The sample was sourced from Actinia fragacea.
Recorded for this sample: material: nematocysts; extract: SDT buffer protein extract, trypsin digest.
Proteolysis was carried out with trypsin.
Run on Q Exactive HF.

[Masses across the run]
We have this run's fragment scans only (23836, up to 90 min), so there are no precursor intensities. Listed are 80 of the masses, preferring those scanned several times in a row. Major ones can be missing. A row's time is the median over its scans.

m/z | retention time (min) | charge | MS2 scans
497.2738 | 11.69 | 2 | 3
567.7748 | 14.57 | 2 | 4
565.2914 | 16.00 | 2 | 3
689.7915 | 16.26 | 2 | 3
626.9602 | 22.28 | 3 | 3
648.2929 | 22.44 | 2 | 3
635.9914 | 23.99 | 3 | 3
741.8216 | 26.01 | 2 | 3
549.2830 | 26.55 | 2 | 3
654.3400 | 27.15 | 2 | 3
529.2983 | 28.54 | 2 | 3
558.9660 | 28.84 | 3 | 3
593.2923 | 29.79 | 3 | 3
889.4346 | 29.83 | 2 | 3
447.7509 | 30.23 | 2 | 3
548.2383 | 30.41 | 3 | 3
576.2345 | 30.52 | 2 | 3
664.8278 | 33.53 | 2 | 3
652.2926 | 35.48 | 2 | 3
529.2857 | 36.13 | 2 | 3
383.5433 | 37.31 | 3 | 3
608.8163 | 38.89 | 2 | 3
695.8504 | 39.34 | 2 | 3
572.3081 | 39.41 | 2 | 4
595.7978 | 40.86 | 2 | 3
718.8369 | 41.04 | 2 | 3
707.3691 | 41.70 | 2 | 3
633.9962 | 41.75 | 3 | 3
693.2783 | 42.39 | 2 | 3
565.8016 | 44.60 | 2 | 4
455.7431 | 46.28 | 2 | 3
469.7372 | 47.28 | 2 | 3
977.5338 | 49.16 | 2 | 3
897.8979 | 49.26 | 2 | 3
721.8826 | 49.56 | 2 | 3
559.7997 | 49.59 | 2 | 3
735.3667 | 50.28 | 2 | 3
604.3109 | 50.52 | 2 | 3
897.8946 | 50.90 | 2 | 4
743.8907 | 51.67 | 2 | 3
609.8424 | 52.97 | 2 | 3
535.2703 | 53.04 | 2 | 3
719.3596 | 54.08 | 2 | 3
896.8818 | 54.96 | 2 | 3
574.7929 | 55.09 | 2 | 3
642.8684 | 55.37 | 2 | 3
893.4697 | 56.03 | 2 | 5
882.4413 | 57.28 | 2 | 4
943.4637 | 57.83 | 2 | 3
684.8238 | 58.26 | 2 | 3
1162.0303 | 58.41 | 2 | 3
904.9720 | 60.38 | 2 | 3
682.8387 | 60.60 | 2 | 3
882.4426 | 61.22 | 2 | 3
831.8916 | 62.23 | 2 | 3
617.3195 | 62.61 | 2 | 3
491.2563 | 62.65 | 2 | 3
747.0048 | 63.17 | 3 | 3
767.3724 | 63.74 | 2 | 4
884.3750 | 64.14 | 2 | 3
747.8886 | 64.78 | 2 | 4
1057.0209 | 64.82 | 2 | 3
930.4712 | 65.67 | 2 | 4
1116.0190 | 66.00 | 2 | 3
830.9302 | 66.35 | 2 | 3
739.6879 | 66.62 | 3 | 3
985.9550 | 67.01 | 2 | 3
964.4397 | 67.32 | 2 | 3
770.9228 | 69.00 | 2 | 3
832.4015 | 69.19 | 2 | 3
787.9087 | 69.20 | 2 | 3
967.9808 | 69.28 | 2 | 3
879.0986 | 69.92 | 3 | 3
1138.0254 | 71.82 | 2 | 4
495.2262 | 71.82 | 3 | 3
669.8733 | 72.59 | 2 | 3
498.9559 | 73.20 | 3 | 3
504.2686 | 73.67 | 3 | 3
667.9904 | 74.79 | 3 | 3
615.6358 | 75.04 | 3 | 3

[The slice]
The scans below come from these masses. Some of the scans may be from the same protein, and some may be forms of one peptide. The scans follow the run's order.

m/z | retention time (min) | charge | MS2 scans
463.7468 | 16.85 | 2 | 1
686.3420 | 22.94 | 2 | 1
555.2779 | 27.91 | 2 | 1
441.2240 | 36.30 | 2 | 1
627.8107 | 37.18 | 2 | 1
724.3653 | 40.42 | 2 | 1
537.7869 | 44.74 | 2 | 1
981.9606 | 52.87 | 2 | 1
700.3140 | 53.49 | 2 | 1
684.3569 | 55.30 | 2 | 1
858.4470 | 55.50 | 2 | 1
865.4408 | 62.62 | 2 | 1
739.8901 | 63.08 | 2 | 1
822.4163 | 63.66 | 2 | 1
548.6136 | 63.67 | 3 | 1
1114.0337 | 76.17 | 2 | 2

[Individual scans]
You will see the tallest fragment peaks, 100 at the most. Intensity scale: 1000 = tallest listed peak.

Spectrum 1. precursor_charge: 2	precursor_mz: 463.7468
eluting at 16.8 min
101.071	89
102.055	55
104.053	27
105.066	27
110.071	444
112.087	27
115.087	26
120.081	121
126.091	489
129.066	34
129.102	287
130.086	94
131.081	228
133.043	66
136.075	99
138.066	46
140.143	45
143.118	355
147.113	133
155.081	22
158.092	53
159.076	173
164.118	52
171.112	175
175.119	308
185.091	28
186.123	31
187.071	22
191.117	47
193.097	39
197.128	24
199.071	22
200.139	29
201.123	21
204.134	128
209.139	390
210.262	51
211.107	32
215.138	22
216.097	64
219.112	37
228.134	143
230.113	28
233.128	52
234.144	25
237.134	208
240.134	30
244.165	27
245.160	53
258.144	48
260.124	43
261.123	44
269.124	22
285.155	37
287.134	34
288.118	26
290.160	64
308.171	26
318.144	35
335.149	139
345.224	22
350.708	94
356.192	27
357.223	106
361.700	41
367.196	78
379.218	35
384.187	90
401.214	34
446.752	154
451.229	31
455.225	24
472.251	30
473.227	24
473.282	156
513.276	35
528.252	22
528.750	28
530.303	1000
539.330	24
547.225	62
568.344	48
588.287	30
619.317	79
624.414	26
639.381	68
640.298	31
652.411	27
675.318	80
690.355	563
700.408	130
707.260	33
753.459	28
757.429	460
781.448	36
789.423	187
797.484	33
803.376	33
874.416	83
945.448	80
Ranked matches:
1. HVAFAPER | 99%
From: glutamate carboxypeptidase II (LOC116287417, A0A6P8HBS9, Actinia tenebrosa)
Fragment matches: imm E (102.055) | imm H (110.071) | imm R-NH3 (112.087) | imm F (120.081) | y1-NH3 (158.092) | y1 (175.119) | a2 (209.139) | b2 (237.134) | y2-NH3 (287.134) | b3-H2O (290.160) | b3 (308.171) | y3-NH3 (384.187) | y3 (401.214) | y4 (472.251) | y5 (619.317) | y6 (690.355) | y7 (789.423)

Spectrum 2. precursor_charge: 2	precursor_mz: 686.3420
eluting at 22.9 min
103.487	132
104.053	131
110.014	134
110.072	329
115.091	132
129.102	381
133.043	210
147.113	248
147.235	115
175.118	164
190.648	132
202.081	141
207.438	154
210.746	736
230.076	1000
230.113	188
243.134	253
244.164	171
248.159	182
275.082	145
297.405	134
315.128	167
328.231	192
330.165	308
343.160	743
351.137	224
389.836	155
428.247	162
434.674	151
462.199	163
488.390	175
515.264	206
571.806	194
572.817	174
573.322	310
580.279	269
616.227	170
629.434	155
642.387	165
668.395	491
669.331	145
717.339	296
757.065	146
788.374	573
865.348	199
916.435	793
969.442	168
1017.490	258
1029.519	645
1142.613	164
Ranked matches:
1. NDILQAHNQYR | 99%
From: Secreted protein PRY1-like (LOC116289051, A0A6P8H5Z8, Actinia tenebrosa)
Fragment matches: imm H (110.072) | y1 (175.118) | a2 (202.081) | b2 (230.076) | b3 (343.160) | y8^2 (515.264) | y9^2 (571.806) | y4 (580.279) | y5 (717.339) | y6 (788.374) | y7 (916.435) | y8 (1029.519) | y9 (1142.613)

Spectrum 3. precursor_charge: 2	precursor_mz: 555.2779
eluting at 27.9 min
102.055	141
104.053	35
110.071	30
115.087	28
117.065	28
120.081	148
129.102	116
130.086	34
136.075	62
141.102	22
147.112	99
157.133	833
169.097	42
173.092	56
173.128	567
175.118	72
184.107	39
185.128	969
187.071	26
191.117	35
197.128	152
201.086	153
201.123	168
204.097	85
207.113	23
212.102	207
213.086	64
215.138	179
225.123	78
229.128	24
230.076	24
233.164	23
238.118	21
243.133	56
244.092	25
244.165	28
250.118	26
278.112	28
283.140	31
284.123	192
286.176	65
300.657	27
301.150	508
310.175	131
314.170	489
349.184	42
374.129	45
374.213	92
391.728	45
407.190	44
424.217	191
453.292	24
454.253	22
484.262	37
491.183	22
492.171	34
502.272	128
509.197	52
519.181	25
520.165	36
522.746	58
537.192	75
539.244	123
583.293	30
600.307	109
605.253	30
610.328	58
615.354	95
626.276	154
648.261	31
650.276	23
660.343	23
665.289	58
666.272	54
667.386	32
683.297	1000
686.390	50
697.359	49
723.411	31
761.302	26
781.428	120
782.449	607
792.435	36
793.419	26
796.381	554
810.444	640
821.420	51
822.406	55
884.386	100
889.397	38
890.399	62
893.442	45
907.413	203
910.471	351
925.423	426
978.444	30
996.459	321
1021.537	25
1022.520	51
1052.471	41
Ranked matches:
1. LAELGSDNYK | 99%
From: Succinate dehydrogenase [ubiquinone] iron-sulfur subunit, mitochondrial (LOC116303256, A0A6P8IP57, Actinia tenebrosa)
Fragment matches: imm E (102.055) | y1-H2O (129.102) | y1-NH3 (130.086) | imm Y (136.075) | y1 (147.112) | a2 (157.133) | int. AE-CO (173.092) | b2 (185.128) | int. AE (201.086) | int. EL-CO (215.138) | int. EL-H2O (225.123) | int. DN (230.076) | int. EL (243.133) | int. NY-CO (250.118) | int. NY (278.112) | a3 (286.176) | y2 (310.175) | b3 (314.170) | int. GSDN (374.129) | y3-NH3 (407.190) | y3 (424.217) | y4 (539.244) | y5 (626.276) | y6-H2O (665.289) | y6-NH3 (666.272) | y6 (683.297) | y7 (796.381) | y8-H2O (907.413) | y8 (925.423) | y9-H2O (978.444) | y9 (996.459)

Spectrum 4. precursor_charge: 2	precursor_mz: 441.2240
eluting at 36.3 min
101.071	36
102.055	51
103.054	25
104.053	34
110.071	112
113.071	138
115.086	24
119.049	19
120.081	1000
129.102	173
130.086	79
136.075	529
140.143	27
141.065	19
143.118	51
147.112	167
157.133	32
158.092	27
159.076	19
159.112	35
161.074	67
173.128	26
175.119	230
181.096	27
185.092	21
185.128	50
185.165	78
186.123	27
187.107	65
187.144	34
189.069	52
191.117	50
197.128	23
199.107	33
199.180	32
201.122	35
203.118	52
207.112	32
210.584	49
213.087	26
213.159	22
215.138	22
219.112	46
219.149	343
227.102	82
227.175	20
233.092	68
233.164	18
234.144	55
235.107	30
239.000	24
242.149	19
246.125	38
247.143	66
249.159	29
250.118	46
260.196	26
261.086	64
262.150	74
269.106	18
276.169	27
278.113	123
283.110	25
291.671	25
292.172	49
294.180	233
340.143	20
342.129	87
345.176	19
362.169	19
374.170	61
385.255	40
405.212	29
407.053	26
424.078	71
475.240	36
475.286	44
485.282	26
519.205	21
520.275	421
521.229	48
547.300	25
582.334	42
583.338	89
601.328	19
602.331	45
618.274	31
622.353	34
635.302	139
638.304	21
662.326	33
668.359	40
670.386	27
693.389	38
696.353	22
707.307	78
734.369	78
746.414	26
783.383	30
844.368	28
Ranked matches:
1. FVDPEFK | 99%
From: glutamate carboxypeptidase II (LOC116287417, A0A6P8HBS9, Actinia tenebrosa)
Fragment matches: imm E (102.055) | imm F (120.081) | y1-H2O (129.102) | y1-NH3 (130.086) | y1 (147.112) | a2 (219.149) | b2 (247.143) | y2-H2O (276.169) | y2 (294.180) | int. DPE (342.129) | b3 (362.169) | int. PEF (374.170) | y3-H2O (405.212) | y4 (520.275) | y5-NH3 (618.274) | y5 (635.302) | y6 (734.369)

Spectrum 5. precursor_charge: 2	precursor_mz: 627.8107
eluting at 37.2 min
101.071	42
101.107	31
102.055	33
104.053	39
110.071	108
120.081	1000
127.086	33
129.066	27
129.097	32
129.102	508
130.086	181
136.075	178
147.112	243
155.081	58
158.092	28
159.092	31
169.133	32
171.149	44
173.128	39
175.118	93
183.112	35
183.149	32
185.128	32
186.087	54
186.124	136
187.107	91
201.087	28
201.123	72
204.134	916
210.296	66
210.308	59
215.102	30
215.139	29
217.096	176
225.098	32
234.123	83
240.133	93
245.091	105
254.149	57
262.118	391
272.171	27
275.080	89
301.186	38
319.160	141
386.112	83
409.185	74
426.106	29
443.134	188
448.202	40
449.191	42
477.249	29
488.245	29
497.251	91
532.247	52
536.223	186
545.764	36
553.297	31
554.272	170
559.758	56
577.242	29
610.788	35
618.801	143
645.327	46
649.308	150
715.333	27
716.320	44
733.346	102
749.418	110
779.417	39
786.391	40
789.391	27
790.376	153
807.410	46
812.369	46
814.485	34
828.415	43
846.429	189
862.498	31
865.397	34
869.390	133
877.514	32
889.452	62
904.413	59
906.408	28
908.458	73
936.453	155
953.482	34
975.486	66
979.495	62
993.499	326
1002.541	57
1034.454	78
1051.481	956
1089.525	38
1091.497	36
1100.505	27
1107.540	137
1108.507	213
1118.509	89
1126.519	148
Ranked matches:
1. FNFLREEDGK | 99%
From: Profilin (LOC116295971, A0A6P8HWP0, Actinia tenebrosa)
Fragment matches: imm K (101.107) | imm E (102.055) | imm F (120.081) | y1-H2O (129.102) | y1-NH3 (130.086) | y1 (147.112) | y2-H2O (186.124) | y2-NH3 (187.107) | y2 (204.134) | a2 (234.123) | b2-NH3 (245.091) | b2 (262.118) | y3 (319.160) | b3 (409.185) | y4 (448.202) | y8-H2O^2 (488.245) | y8^2 (497.251) | y9-NH3^2 (545.764) | y9^2 (554.272) | y5 (577.242) | p-H2O^2 (618.801) | y6-H2O (715.333) | y6-NH3 (716.320) | y6 (733.346) | a6 (779.417) | b6 (807.410) | y7-H2O (828.415) | y7 (846.429) | a7 (908.458) | b7 (936.453) | y8-H2O (975.486) | y8 (993.499) | b8-NH3 (1034.454) | b8 (1051.481) | y9-H2O (1089.525) | y9 (1107.540) | b9 (1108.507)

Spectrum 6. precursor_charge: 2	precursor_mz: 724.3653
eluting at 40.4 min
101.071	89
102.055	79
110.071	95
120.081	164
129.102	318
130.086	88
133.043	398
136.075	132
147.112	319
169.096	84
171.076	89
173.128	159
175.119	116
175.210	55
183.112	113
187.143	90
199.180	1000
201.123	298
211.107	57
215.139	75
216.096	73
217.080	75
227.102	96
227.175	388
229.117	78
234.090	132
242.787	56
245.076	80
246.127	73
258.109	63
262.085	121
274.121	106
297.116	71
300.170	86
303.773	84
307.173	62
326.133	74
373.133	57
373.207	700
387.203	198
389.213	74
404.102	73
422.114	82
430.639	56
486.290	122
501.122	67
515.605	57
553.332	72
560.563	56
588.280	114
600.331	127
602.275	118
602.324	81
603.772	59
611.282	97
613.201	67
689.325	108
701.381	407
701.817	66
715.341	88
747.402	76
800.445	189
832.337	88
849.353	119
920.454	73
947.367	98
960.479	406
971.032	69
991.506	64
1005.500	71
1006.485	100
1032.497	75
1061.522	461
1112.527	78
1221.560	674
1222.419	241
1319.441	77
Ranked matches:
1. IIC[+57.0215]TC[+57.0215]VTNLPEK | 99%
From: Nuclear cap-binding protein subunit 1 (LOC116306115, A0A6P8J329, Actinia tenebrosa)
Fragment matches: imm E (102.055) | y1-H2O (129.102) | y1-NH3 (130.086) | imm C(cam) (133.043) | y1 (147.112) | int. VT-CO (173.128) | int. VT-H2O (183.112) | a2 (199.180) | int. VT (201.123) | int. TN (216.096) | int. PE (227.102) | b2 (227.175) | int. C[+57.0215]T-CO (234.090) | int. IC[+57.0215]-CO (246.127) | int. C[+57.0215]T (262.085) | int. IC[+57.0215] (274.121) | y3 (373.207) | b3 (387.203) | int. C[+57.0215]TC[+57.0215]-H2O (404.102) | int. C[+57.0215]TC[+57.0215] (422.114) | y4 (486.290) | y5 (600.331) | y10-H2O^2 (602.275) | y10^2 (611.282) | y6 (701.381) | y7 (800.445) | y8 (960.479) | y9 (1061.522) | y10 (1221.560)

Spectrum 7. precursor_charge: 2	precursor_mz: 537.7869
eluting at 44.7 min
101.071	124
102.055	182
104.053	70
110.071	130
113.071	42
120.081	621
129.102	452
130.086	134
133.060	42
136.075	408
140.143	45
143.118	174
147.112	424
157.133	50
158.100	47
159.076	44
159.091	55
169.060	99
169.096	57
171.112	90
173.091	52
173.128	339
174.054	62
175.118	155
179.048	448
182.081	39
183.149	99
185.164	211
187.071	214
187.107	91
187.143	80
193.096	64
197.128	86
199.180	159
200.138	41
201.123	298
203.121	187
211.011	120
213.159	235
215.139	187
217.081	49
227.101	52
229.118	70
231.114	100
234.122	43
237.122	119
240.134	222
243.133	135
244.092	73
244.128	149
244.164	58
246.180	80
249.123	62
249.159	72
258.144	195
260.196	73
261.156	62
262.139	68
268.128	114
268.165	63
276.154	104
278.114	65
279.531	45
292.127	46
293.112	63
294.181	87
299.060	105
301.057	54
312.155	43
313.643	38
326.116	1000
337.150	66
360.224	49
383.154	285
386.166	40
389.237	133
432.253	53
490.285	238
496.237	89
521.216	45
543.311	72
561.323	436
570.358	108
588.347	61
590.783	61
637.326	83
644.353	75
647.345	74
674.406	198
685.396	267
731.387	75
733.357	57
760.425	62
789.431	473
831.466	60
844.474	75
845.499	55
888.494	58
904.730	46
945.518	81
Ranked matches:
1. EGVDLATLEK | 99%
From: Oxysterol-binding protein-related protein 8-like (LOC116299192, A0A6P8IDQ2, Actinia tenebrosa)
Fragment matches: a1 (102.055) | y1-H2O (129.102) | y1-NH3 (130.086) | y1 (147.112) | a2 (159.076) | b2-H2O (169.060) | b2 (187.071) | a3 (258.144) | b3-H2O (268.128) | y2 (276.154) | b4-H2O (383.154) | y3 (389.237) | y4 (490.285) | b5-H2O (496.237) | y5-H2O (543.311) | y5 (561.323) | y6 (674.406) | y7 (789.431) | y8 (888.494) | y9 (945.518)

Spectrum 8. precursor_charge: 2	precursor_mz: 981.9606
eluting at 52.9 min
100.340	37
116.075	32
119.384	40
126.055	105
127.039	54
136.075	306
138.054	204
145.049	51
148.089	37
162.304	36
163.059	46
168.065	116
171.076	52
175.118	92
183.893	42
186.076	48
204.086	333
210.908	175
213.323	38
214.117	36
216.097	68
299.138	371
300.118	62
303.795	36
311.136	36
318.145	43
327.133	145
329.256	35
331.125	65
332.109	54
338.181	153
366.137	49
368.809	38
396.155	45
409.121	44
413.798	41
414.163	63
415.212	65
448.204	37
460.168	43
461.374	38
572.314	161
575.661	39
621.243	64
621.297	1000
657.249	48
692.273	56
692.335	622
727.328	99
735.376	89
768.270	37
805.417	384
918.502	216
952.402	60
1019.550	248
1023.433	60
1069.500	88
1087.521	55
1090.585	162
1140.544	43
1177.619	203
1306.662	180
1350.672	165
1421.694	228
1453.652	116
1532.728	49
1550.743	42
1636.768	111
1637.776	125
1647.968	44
Ranked matches:
1. YYSQDESATLLAPGEYR | 99%
From: Signal transducer and activator of transcription (LOC116286281, A0A6P8H7A5, Actinia tenebrosa)
Fragment matches: imm Y (136.075) | y1 (175.118) | int. SQ (216.097) | a2 (299.138) | b2 (327.133) | int. SQD (331.125) | int. DES (332.109) | y2 (338.181) | b3-H2O (396.155) | b3 (414.163) | int. SQDE (460.168) | y5 (621.297) | b5 (657.249) | y6 (692.335) | y7 (805.417) | y8 (918.502) | y9 (1019.550) | y10 (1090.585) | y11 (1177.619) | y12 (1306.662) | y13 (1421.694) | y14-NH3 (1532.728) | y15 (1636.768) | y15 isotope (1637.776)

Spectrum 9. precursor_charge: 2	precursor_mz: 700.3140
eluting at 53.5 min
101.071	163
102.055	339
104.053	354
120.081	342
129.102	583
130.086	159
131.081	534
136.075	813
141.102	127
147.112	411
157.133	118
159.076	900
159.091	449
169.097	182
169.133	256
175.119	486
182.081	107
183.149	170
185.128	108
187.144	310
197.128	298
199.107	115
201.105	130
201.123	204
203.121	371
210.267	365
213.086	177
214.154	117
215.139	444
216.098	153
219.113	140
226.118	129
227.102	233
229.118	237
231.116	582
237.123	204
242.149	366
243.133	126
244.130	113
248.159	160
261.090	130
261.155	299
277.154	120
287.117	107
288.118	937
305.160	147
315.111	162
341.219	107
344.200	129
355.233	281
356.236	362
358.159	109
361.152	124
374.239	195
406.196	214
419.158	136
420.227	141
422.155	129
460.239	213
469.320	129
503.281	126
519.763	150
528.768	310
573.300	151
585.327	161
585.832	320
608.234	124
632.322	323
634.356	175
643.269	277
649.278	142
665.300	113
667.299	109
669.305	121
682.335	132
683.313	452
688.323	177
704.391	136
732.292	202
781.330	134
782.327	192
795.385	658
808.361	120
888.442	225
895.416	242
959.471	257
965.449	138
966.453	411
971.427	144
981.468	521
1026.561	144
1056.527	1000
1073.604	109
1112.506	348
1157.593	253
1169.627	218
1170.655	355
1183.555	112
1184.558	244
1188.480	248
Ranked matches:
1. SAEMWYEEINK | 99%
From: Secreted protein PRY1-like (LOC116289051, A0A6P8H5Z8, Actinia tenebrosa)
Fragment matches: imm E (102.055) | imm M (104.053) | y1-H2O (129.102) | y1-NH3 (130.086) | a2 (131.081) | imm Y (136.075) | y1 (147.112) | b2 (159.076) | imm W (159.091) | y2-NH3 (244.130) | y2 (261.155) | b3 (288.118) | y3 (374.239) | b4 (419.158) | int. YEE (422.155) | y4 (503.281) | int. WYEE (608.234) | y5 (632.322) | y6 (795.385) | y7 (981.468) | y8 (1112.506)

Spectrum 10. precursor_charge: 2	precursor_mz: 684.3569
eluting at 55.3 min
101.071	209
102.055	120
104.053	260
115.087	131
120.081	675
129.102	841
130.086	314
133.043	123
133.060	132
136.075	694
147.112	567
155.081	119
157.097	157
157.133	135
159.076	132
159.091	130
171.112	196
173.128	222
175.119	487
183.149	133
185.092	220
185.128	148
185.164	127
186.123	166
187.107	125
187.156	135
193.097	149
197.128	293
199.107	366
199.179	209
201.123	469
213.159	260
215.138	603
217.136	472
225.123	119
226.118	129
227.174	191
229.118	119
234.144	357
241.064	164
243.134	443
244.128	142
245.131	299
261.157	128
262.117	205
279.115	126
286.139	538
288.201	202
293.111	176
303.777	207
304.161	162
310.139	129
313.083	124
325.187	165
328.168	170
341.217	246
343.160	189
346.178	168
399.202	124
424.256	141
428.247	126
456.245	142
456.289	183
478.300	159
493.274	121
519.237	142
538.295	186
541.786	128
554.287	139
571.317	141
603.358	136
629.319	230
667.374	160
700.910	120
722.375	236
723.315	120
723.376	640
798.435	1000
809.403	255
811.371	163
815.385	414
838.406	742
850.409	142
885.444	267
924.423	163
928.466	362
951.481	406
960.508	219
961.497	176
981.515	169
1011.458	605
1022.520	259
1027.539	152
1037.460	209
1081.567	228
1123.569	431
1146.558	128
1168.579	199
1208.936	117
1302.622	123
Ranked matches:
1. MLTAIDGYISQR | 85%
From: Nuclear cap-binding protein subunit 1 (LOC116306115, A0A6P8J329, Actinia tenebrosa)
Fragment matches: imm Q (101.071) | imm M (104.053) | imm Y (136.075) | y1 (175.119) | a2 (217.136) | b2 (245.131) | int. IDG (286.139) | b3-H2O (328.168) | b3 (346.178) | b4-H2O (399.202) | y6 (723.376) | y7 (838.406) | y8 (951.481) | y9 (1022.520) | y10 (1123.569)
Further peaks fit a co-eluting peptide: ELISDSEDAFIK (2+, m/z 683.84): y1 (147.112) | b2 (243.134) | y4 (478.300) | y7 (809.403) | y8 (924.423) | y9 (1011.458)

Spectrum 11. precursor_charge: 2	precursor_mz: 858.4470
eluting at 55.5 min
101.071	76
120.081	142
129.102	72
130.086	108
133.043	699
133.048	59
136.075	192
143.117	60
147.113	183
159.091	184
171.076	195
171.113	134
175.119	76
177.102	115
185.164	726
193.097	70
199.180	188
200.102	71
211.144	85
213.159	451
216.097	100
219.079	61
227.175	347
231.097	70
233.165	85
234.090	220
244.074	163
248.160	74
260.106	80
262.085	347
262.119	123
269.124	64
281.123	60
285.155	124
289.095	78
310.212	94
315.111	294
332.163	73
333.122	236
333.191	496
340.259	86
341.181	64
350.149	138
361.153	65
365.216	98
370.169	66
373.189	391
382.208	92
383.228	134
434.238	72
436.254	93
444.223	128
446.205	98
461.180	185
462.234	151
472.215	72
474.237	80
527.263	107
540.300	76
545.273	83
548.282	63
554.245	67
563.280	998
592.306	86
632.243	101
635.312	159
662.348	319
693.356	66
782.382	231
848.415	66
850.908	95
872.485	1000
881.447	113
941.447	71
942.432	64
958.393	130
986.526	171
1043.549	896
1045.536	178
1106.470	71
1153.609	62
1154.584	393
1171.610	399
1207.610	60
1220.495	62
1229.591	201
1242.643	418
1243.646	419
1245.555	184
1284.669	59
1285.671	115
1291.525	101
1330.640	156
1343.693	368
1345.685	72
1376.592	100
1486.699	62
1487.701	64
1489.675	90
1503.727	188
Ranked matches:
1. LVC[+57.0215]TAQGNPLVTEWK | 99%
From: Uncharacterized protein LOC116290776 (LOC116290776, A0A6P8HM64, Actinia tenebrosa)
Fragment matches: imm Q (101.071) | y1-H2O (129.102) | y1-NH3 (130.086) | imm C(cam) (133.043) | y1 (147.113) | imm W (159.091) | a2 (185.164) | int. AQ (200.102) | int. PL (211.144) | b2 (213.159) | int. TE (231.097) | int. C[+57.0215]T-CO (234.090) | int. C[+57.0215]T-H2O (244.074) | int. VC[+57.0215] (260.106) | int. C[+57.0215]T (262.085) | int. GNP (269.124) | int. PLV (310.212) | int. C[+57.0215]TA-H2O (315.111) | int. C[+57.0215]TA (333.122) | y2 (333.191) | int. VC[+57.0215]T (361.153) | b3 (373.189) | int. GNPL (382.208) | y3-H2O (444.223) | int. C[+57.0215]TAQ (461.180) | y3 (462.234) | b4 (474.237) | b5-H2O (527.263) | int. PLVTE (540.300) | b5 (545.273) | y4 (563.280) | y5 (662.348) | y7 (872.485) | b9 (941.447) | y8 (986.526) | y9 (1043.549) | b11 (1153.609) | y10-NH3 (1154.584) | y10 (1171.610) | y11 (1242.643) | y11 isotope (1243.646) | y12 (1343.693) | y13-NH3 (1486.699) | y13-NH3 isotope (1487.701) | y13 (1503.727)

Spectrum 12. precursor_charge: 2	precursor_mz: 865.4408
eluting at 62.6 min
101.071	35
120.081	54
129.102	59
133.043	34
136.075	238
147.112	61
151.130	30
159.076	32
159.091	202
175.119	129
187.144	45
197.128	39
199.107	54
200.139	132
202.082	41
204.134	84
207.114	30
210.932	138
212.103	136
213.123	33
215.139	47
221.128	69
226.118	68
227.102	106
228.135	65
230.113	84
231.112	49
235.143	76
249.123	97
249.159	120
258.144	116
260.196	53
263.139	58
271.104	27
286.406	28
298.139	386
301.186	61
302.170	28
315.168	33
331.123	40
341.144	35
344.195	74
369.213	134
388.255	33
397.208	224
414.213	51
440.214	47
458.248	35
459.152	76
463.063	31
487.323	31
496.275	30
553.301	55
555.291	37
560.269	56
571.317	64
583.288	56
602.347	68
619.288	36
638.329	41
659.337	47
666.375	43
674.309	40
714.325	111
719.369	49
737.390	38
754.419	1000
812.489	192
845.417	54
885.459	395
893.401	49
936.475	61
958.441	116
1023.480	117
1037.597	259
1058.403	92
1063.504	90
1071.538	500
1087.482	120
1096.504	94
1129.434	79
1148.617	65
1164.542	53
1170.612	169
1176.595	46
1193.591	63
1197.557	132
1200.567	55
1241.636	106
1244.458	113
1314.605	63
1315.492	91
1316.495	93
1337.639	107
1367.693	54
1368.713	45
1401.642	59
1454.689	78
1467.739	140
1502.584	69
Ranked matches:
1. VYPEAVWMPPTGVQR | 99%
From: glutamate carboxypeptidase II (LOC116287417, A0A6P8HBS9, Actinia tenebrosa)
Fragment matches: imm Q (101.071) | imm Y (136.075) | imm W (159.091) | y1 (175.119) | a2 (235.143) | int. TGV (258.144) | b2 (263.139) | int. PEA (298.139) | int. PEAV (397.208) | b5 (560.269) | int. PEAVW (583.288) | b6 (659.337) | int. PEAVWM (714.325) | y7-NH3 (737.390) | y7 (754.419) | b7 (845.417) | y8 (885.459) | b8-H2O (958.441) | y9 (1071.538) | y10 (1170.612) | y11 (1241.636) | y13 (1467.739)

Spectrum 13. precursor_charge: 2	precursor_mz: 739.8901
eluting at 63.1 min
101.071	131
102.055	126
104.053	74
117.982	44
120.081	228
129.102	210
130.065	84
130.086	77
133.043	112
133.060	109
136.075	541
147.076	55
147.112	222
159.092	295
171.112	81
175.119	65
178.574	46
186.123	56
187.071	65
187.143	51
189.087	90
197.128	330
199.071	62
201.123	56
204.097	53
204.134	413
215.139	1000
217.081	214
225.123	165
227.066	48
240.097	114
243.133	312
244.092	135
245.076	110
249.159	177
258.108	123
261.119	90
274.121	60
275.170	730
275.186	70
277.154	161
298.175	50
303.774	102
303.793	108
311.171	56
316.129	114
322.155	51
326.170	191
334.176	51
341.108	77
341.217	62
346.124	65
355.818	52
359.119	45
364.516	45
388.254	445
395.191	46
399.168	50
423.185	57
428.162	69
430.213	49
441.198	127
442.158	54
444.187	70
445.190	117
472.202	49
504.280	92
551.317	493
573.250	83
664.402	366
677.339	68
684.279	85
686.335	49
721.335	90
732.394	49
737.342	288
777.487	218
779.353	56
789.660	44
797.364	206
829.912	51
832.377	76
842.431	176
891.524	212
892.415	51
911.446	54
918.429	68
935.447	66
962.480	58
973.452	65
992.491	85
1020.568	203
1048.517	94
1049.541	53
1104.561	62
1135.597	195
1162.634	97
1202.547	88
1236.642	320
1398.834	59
Ranked matches:
1. ELTDENLLYIAGK | 99%
From: Signal transducer and activator of transcription (LOC116286281, A0A6P8H7A5, Actinia tenebrosa)
Fragment matches: a1 (102.055) | y1-H2O (129.102) | y1-NH3 (130.086) | imm Y (136.075) | y1 (147.112) | y2-H2O (186.123) | int. TD-CO (189.087) | int. TD-H2O (199.071) | y2 (204.134) | a2 (215.139) | int. TD (217.081) | b2-H2O (225.123) | int. DE-H2O (227.066) | b2 (243.133) | int. EN (244.092) | int. DE (245.076) | int. LY-CO (249.159) | y3 (275.170) | int. LY (277.154) | b3-H2O (326.170) | int. DEN-H2O (341.108) | int. NLL (341.217) | int. TDE (346.124) | int. DEN (359.119) | y4 (388.254) | b4-H2O (441.198) | int. DENL (472.202) | int. NLLY (504.280) | y5 (551.317) | y6 (664.402) | b6-H2O (684.279) | y7 (777.487) | b7-H2O (797.364) | y8 (891.524) | y9 (1020.568) | y10 (1135.597) | y11 (1236.642)

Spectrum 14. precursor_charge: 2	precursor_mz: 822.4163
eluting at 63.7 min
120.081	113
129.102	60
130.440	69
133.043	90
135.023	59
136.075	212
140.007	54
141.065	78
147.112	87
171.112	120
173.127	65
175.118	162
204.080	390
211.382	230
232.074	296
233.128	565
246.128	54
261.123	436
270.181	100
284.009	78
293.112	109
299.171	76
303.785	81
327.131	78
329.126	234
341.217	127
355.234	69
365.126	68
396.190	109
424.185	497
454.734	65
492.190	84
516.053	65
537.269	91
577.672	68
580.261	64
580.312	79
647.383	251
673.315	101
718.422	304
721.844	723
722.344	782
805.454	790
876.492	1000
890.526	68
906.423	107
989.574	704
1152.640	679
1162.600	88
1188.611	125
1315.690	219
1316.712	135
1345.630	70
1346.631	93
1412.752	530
Ranked matches:
1. C[+57.0215]APYYLASAPVLYR | 99%
From: Choline transporter-like protein (LOC116308009, A0A6P8J2K5, Actinia tenebrosa)
Fragment matches: a1 (133.043) | imm Y (136.075) | y1 (175.118) | a2 (204.080) | b2 (232.074) | int. PY-CO (233.128) | int. PY (261.123) | int. YY (327.131) | b3 (329.126) | int. PYY (424.185) | b4 (492.190) | int. PYYL (537.269) | y5 (647.383) | y6 (718.422) | y7 (805.454) | y8 (876.492) | y9 (989.574) | y10 (1152.640) | y11 (1315.690) | y12 (1412.752)

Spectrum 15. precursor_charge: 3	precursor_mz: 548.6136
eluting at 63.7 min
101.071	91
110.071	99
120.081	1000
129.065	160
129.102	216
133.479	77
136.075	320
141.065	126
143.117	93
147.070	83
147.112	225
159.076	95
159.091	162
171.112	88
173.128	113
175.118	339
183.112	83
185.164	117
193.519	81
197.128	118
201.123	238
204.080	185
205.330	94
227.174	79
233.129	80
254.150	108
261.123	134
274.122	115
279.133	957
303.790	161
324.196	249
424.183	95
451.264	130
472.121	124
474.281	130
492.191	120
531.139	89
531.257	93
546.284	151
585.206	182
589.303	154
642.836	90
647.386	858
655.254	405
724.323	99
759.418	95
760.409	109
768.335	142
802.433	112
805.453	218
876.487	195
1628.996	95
The same neutral mass as scan 14, in a different charge state and at about the same time. Recurring here: scan 14's b4, y1, y5, y7 and y8.
Ranked matches:
1. C[+57.0215]APYYLASAPVLYR | 99%
From: Choline transporter-like protein (LOC116308009, A0A6P8J2K5, Actinia tenebrosa)
Fragment matches: imm Y (136.075) | y1 (175.118) | a2 (204.080) | y5^2 (324.196) | int. PYY (424.183) | y3 (451.264) | b4 (492.191) | y5 (647.386) | b5 (655.254) | b6 (768.335) | y7 (805.453) | y8 (876.487)

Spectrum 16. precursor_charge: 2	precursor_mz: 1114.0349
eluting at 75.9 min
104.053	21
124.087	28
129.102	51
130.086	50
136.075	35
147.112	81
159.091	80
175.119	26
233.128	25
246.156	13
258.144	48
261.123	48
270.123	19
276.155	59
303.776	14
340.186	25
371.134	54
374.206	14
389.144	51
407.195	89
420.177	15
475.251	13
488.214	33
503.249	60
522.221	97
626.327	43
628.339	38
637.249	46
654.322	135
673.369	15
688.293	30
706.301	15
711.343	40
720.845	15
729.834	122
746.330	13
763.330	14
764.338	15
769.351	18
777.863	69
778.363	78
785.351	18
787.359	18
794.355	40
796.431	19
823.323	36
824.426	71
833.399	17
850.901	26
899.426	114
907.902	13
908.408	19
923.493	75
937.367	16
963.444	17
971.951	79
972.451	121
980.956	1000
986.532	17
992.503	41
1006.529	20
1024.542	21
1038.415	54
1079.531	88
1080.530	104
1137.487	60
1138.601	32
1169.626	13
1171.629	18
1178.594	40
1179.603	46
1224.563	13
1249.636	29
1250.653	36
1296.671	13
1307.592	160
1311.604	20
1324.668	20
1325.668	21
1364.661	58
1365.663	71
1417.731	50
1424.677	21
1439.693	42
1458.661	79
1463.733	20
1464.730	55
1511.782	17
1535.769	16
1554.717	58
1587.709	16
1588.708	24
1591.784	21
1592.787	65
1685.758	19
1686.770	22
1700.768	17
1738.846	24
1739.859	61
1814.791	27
Ranked matches:
1. DSWVFGAVDAVSGTASTSEIAR via the M+1 peak | 90%
From: glutamate carboxypeptidase II (LOC116287417, A0A6P8HBS9, Actinia tenebrosa)
Fragment matches: imm W (159.091) | y1 (175.119) | y2 (246.156) | b3-H2O (371.134) | b3 (389.144) | b4 (488.214) | y10 (992.503) | y11 (1079.531) | y11 isotope (1080.530) | y12 (1178.594) | y12 isotope (1179.603) | y13 (1249.636) | y14 (1364.661) | y14 isotope (1365.663) | y15 (1463.733) | y15 isotope (1464.730) | y17 (1591.784) | y17 isotope (1592.787) | y18 (1738.846) | y18 isotope (1739.859)

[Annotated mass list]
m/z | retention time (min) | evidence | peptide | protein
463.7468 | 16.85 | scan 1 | HVAFAPER | glutamate carboxypeptidase II (A0A6P8HBS9)
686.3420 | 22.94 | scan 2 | NDILQAHNQYR | Secreted protein PRY1-like (A0A6P8H5Z8)
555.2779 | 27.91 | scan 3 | LAELGSDNYK | Succinate dehydrogenase [ubiquinone] iron-sulfur subunit, mitochondrial (A0A6P8IP57)
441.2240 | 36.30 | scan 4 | FVDPEFK | glutamate carboxypeptidase II (A0A6P8HBS9)
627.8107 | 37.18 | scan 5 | FNFLREEDGK | Profilin (A0A6P8HWP0)
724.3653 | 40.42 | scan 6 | IIC[+57.0215]TC[+57.0215]VTNLPEK | Nuclear cap-binding protein subunit 1 (A0A6P8J329)
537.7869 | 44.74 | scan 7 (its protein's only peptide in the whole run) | EGVDLATLEK | Oxysterol-binding protein-related protein 8-like (A0A6P8IDQ2) (rests on one peptide)
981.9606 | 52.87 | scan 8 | YYSQDESATLLAPGEYR | Signal transducer and activator of transcription (A0A6P8H7A5)
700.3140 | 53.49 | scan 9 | SAEMWYEEINK | Secreted protein PRY1-like (A0A6P8H5Z8)
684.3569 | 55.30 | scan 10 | MLTAIDGYISQR | Nuclear cap-binding protein subunit 1 (A0A6P8J329)
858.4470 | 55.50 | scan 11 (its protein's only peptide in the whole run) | LVC[+57.0215]TAQGNPLVTEWK | Uncharacterized protein LOC116290776 (A0A6P8HM64) (rests on one peptide)
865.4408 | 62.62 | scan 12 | VYPEAVWMPPTGVQR | glutamate carboxypeptidase II (A0A6P8HBS9)
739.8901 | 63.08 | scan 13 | ELTDENLLYIAGK | Signal transducer and activator of transcription (A0A6P8H7A5)
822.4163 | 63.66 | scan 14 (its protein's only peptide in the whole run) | C[+57.0215]APYYLASAPVLYR | Choline transporter-like protein (A0A6P8J2K5) (rests on one peptide)
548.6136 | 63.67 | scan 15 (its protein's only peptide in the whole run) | C[+57.0215]APYYLASAPVLYR | Choline transporter-like protein (A0A6P8J2K5) (rests on one peptide)
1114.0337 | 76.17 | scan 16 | DSWVFGAVDAVSGTASTSEIAR via the M+1 peak | glutamate carboxypeptidase II (A0A6P8HBS9)

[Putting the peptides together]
- Scans 1, 4, 12 and 16: 4 peptides of glutamate carboxypeptidase II (LOC116287417, A0A6P8HBS9, Actinia tenebrosa). These scans cover residues 258-272, 393-414, 578-584 and 704-711 of its 769 residues.
- Scans 2 and 9: 2 peptides of Secreted protein PRY1-like (LOC116289051, A0A6P8H5Z8, Actinia tenebrosa). These scans cover residues 72-82 and 177-187 of its 330 residues.
- Scans 6 and 10: 2 peptides of Nuclear cap-binding protein subunit 1 (LOC116306115, A0A6P8J329, Actinia tenebrosa). These scans cover residues 73-84 and 197-208 of its 802 residues.
- Scans 8 and 13: 2 peptides of Signal transducer and activator of transcription (LOC116286281, A0A6P8H7A5, Actinia tenebrosa). These scans cover residues 537-549 and 695-711 of its 836 residues.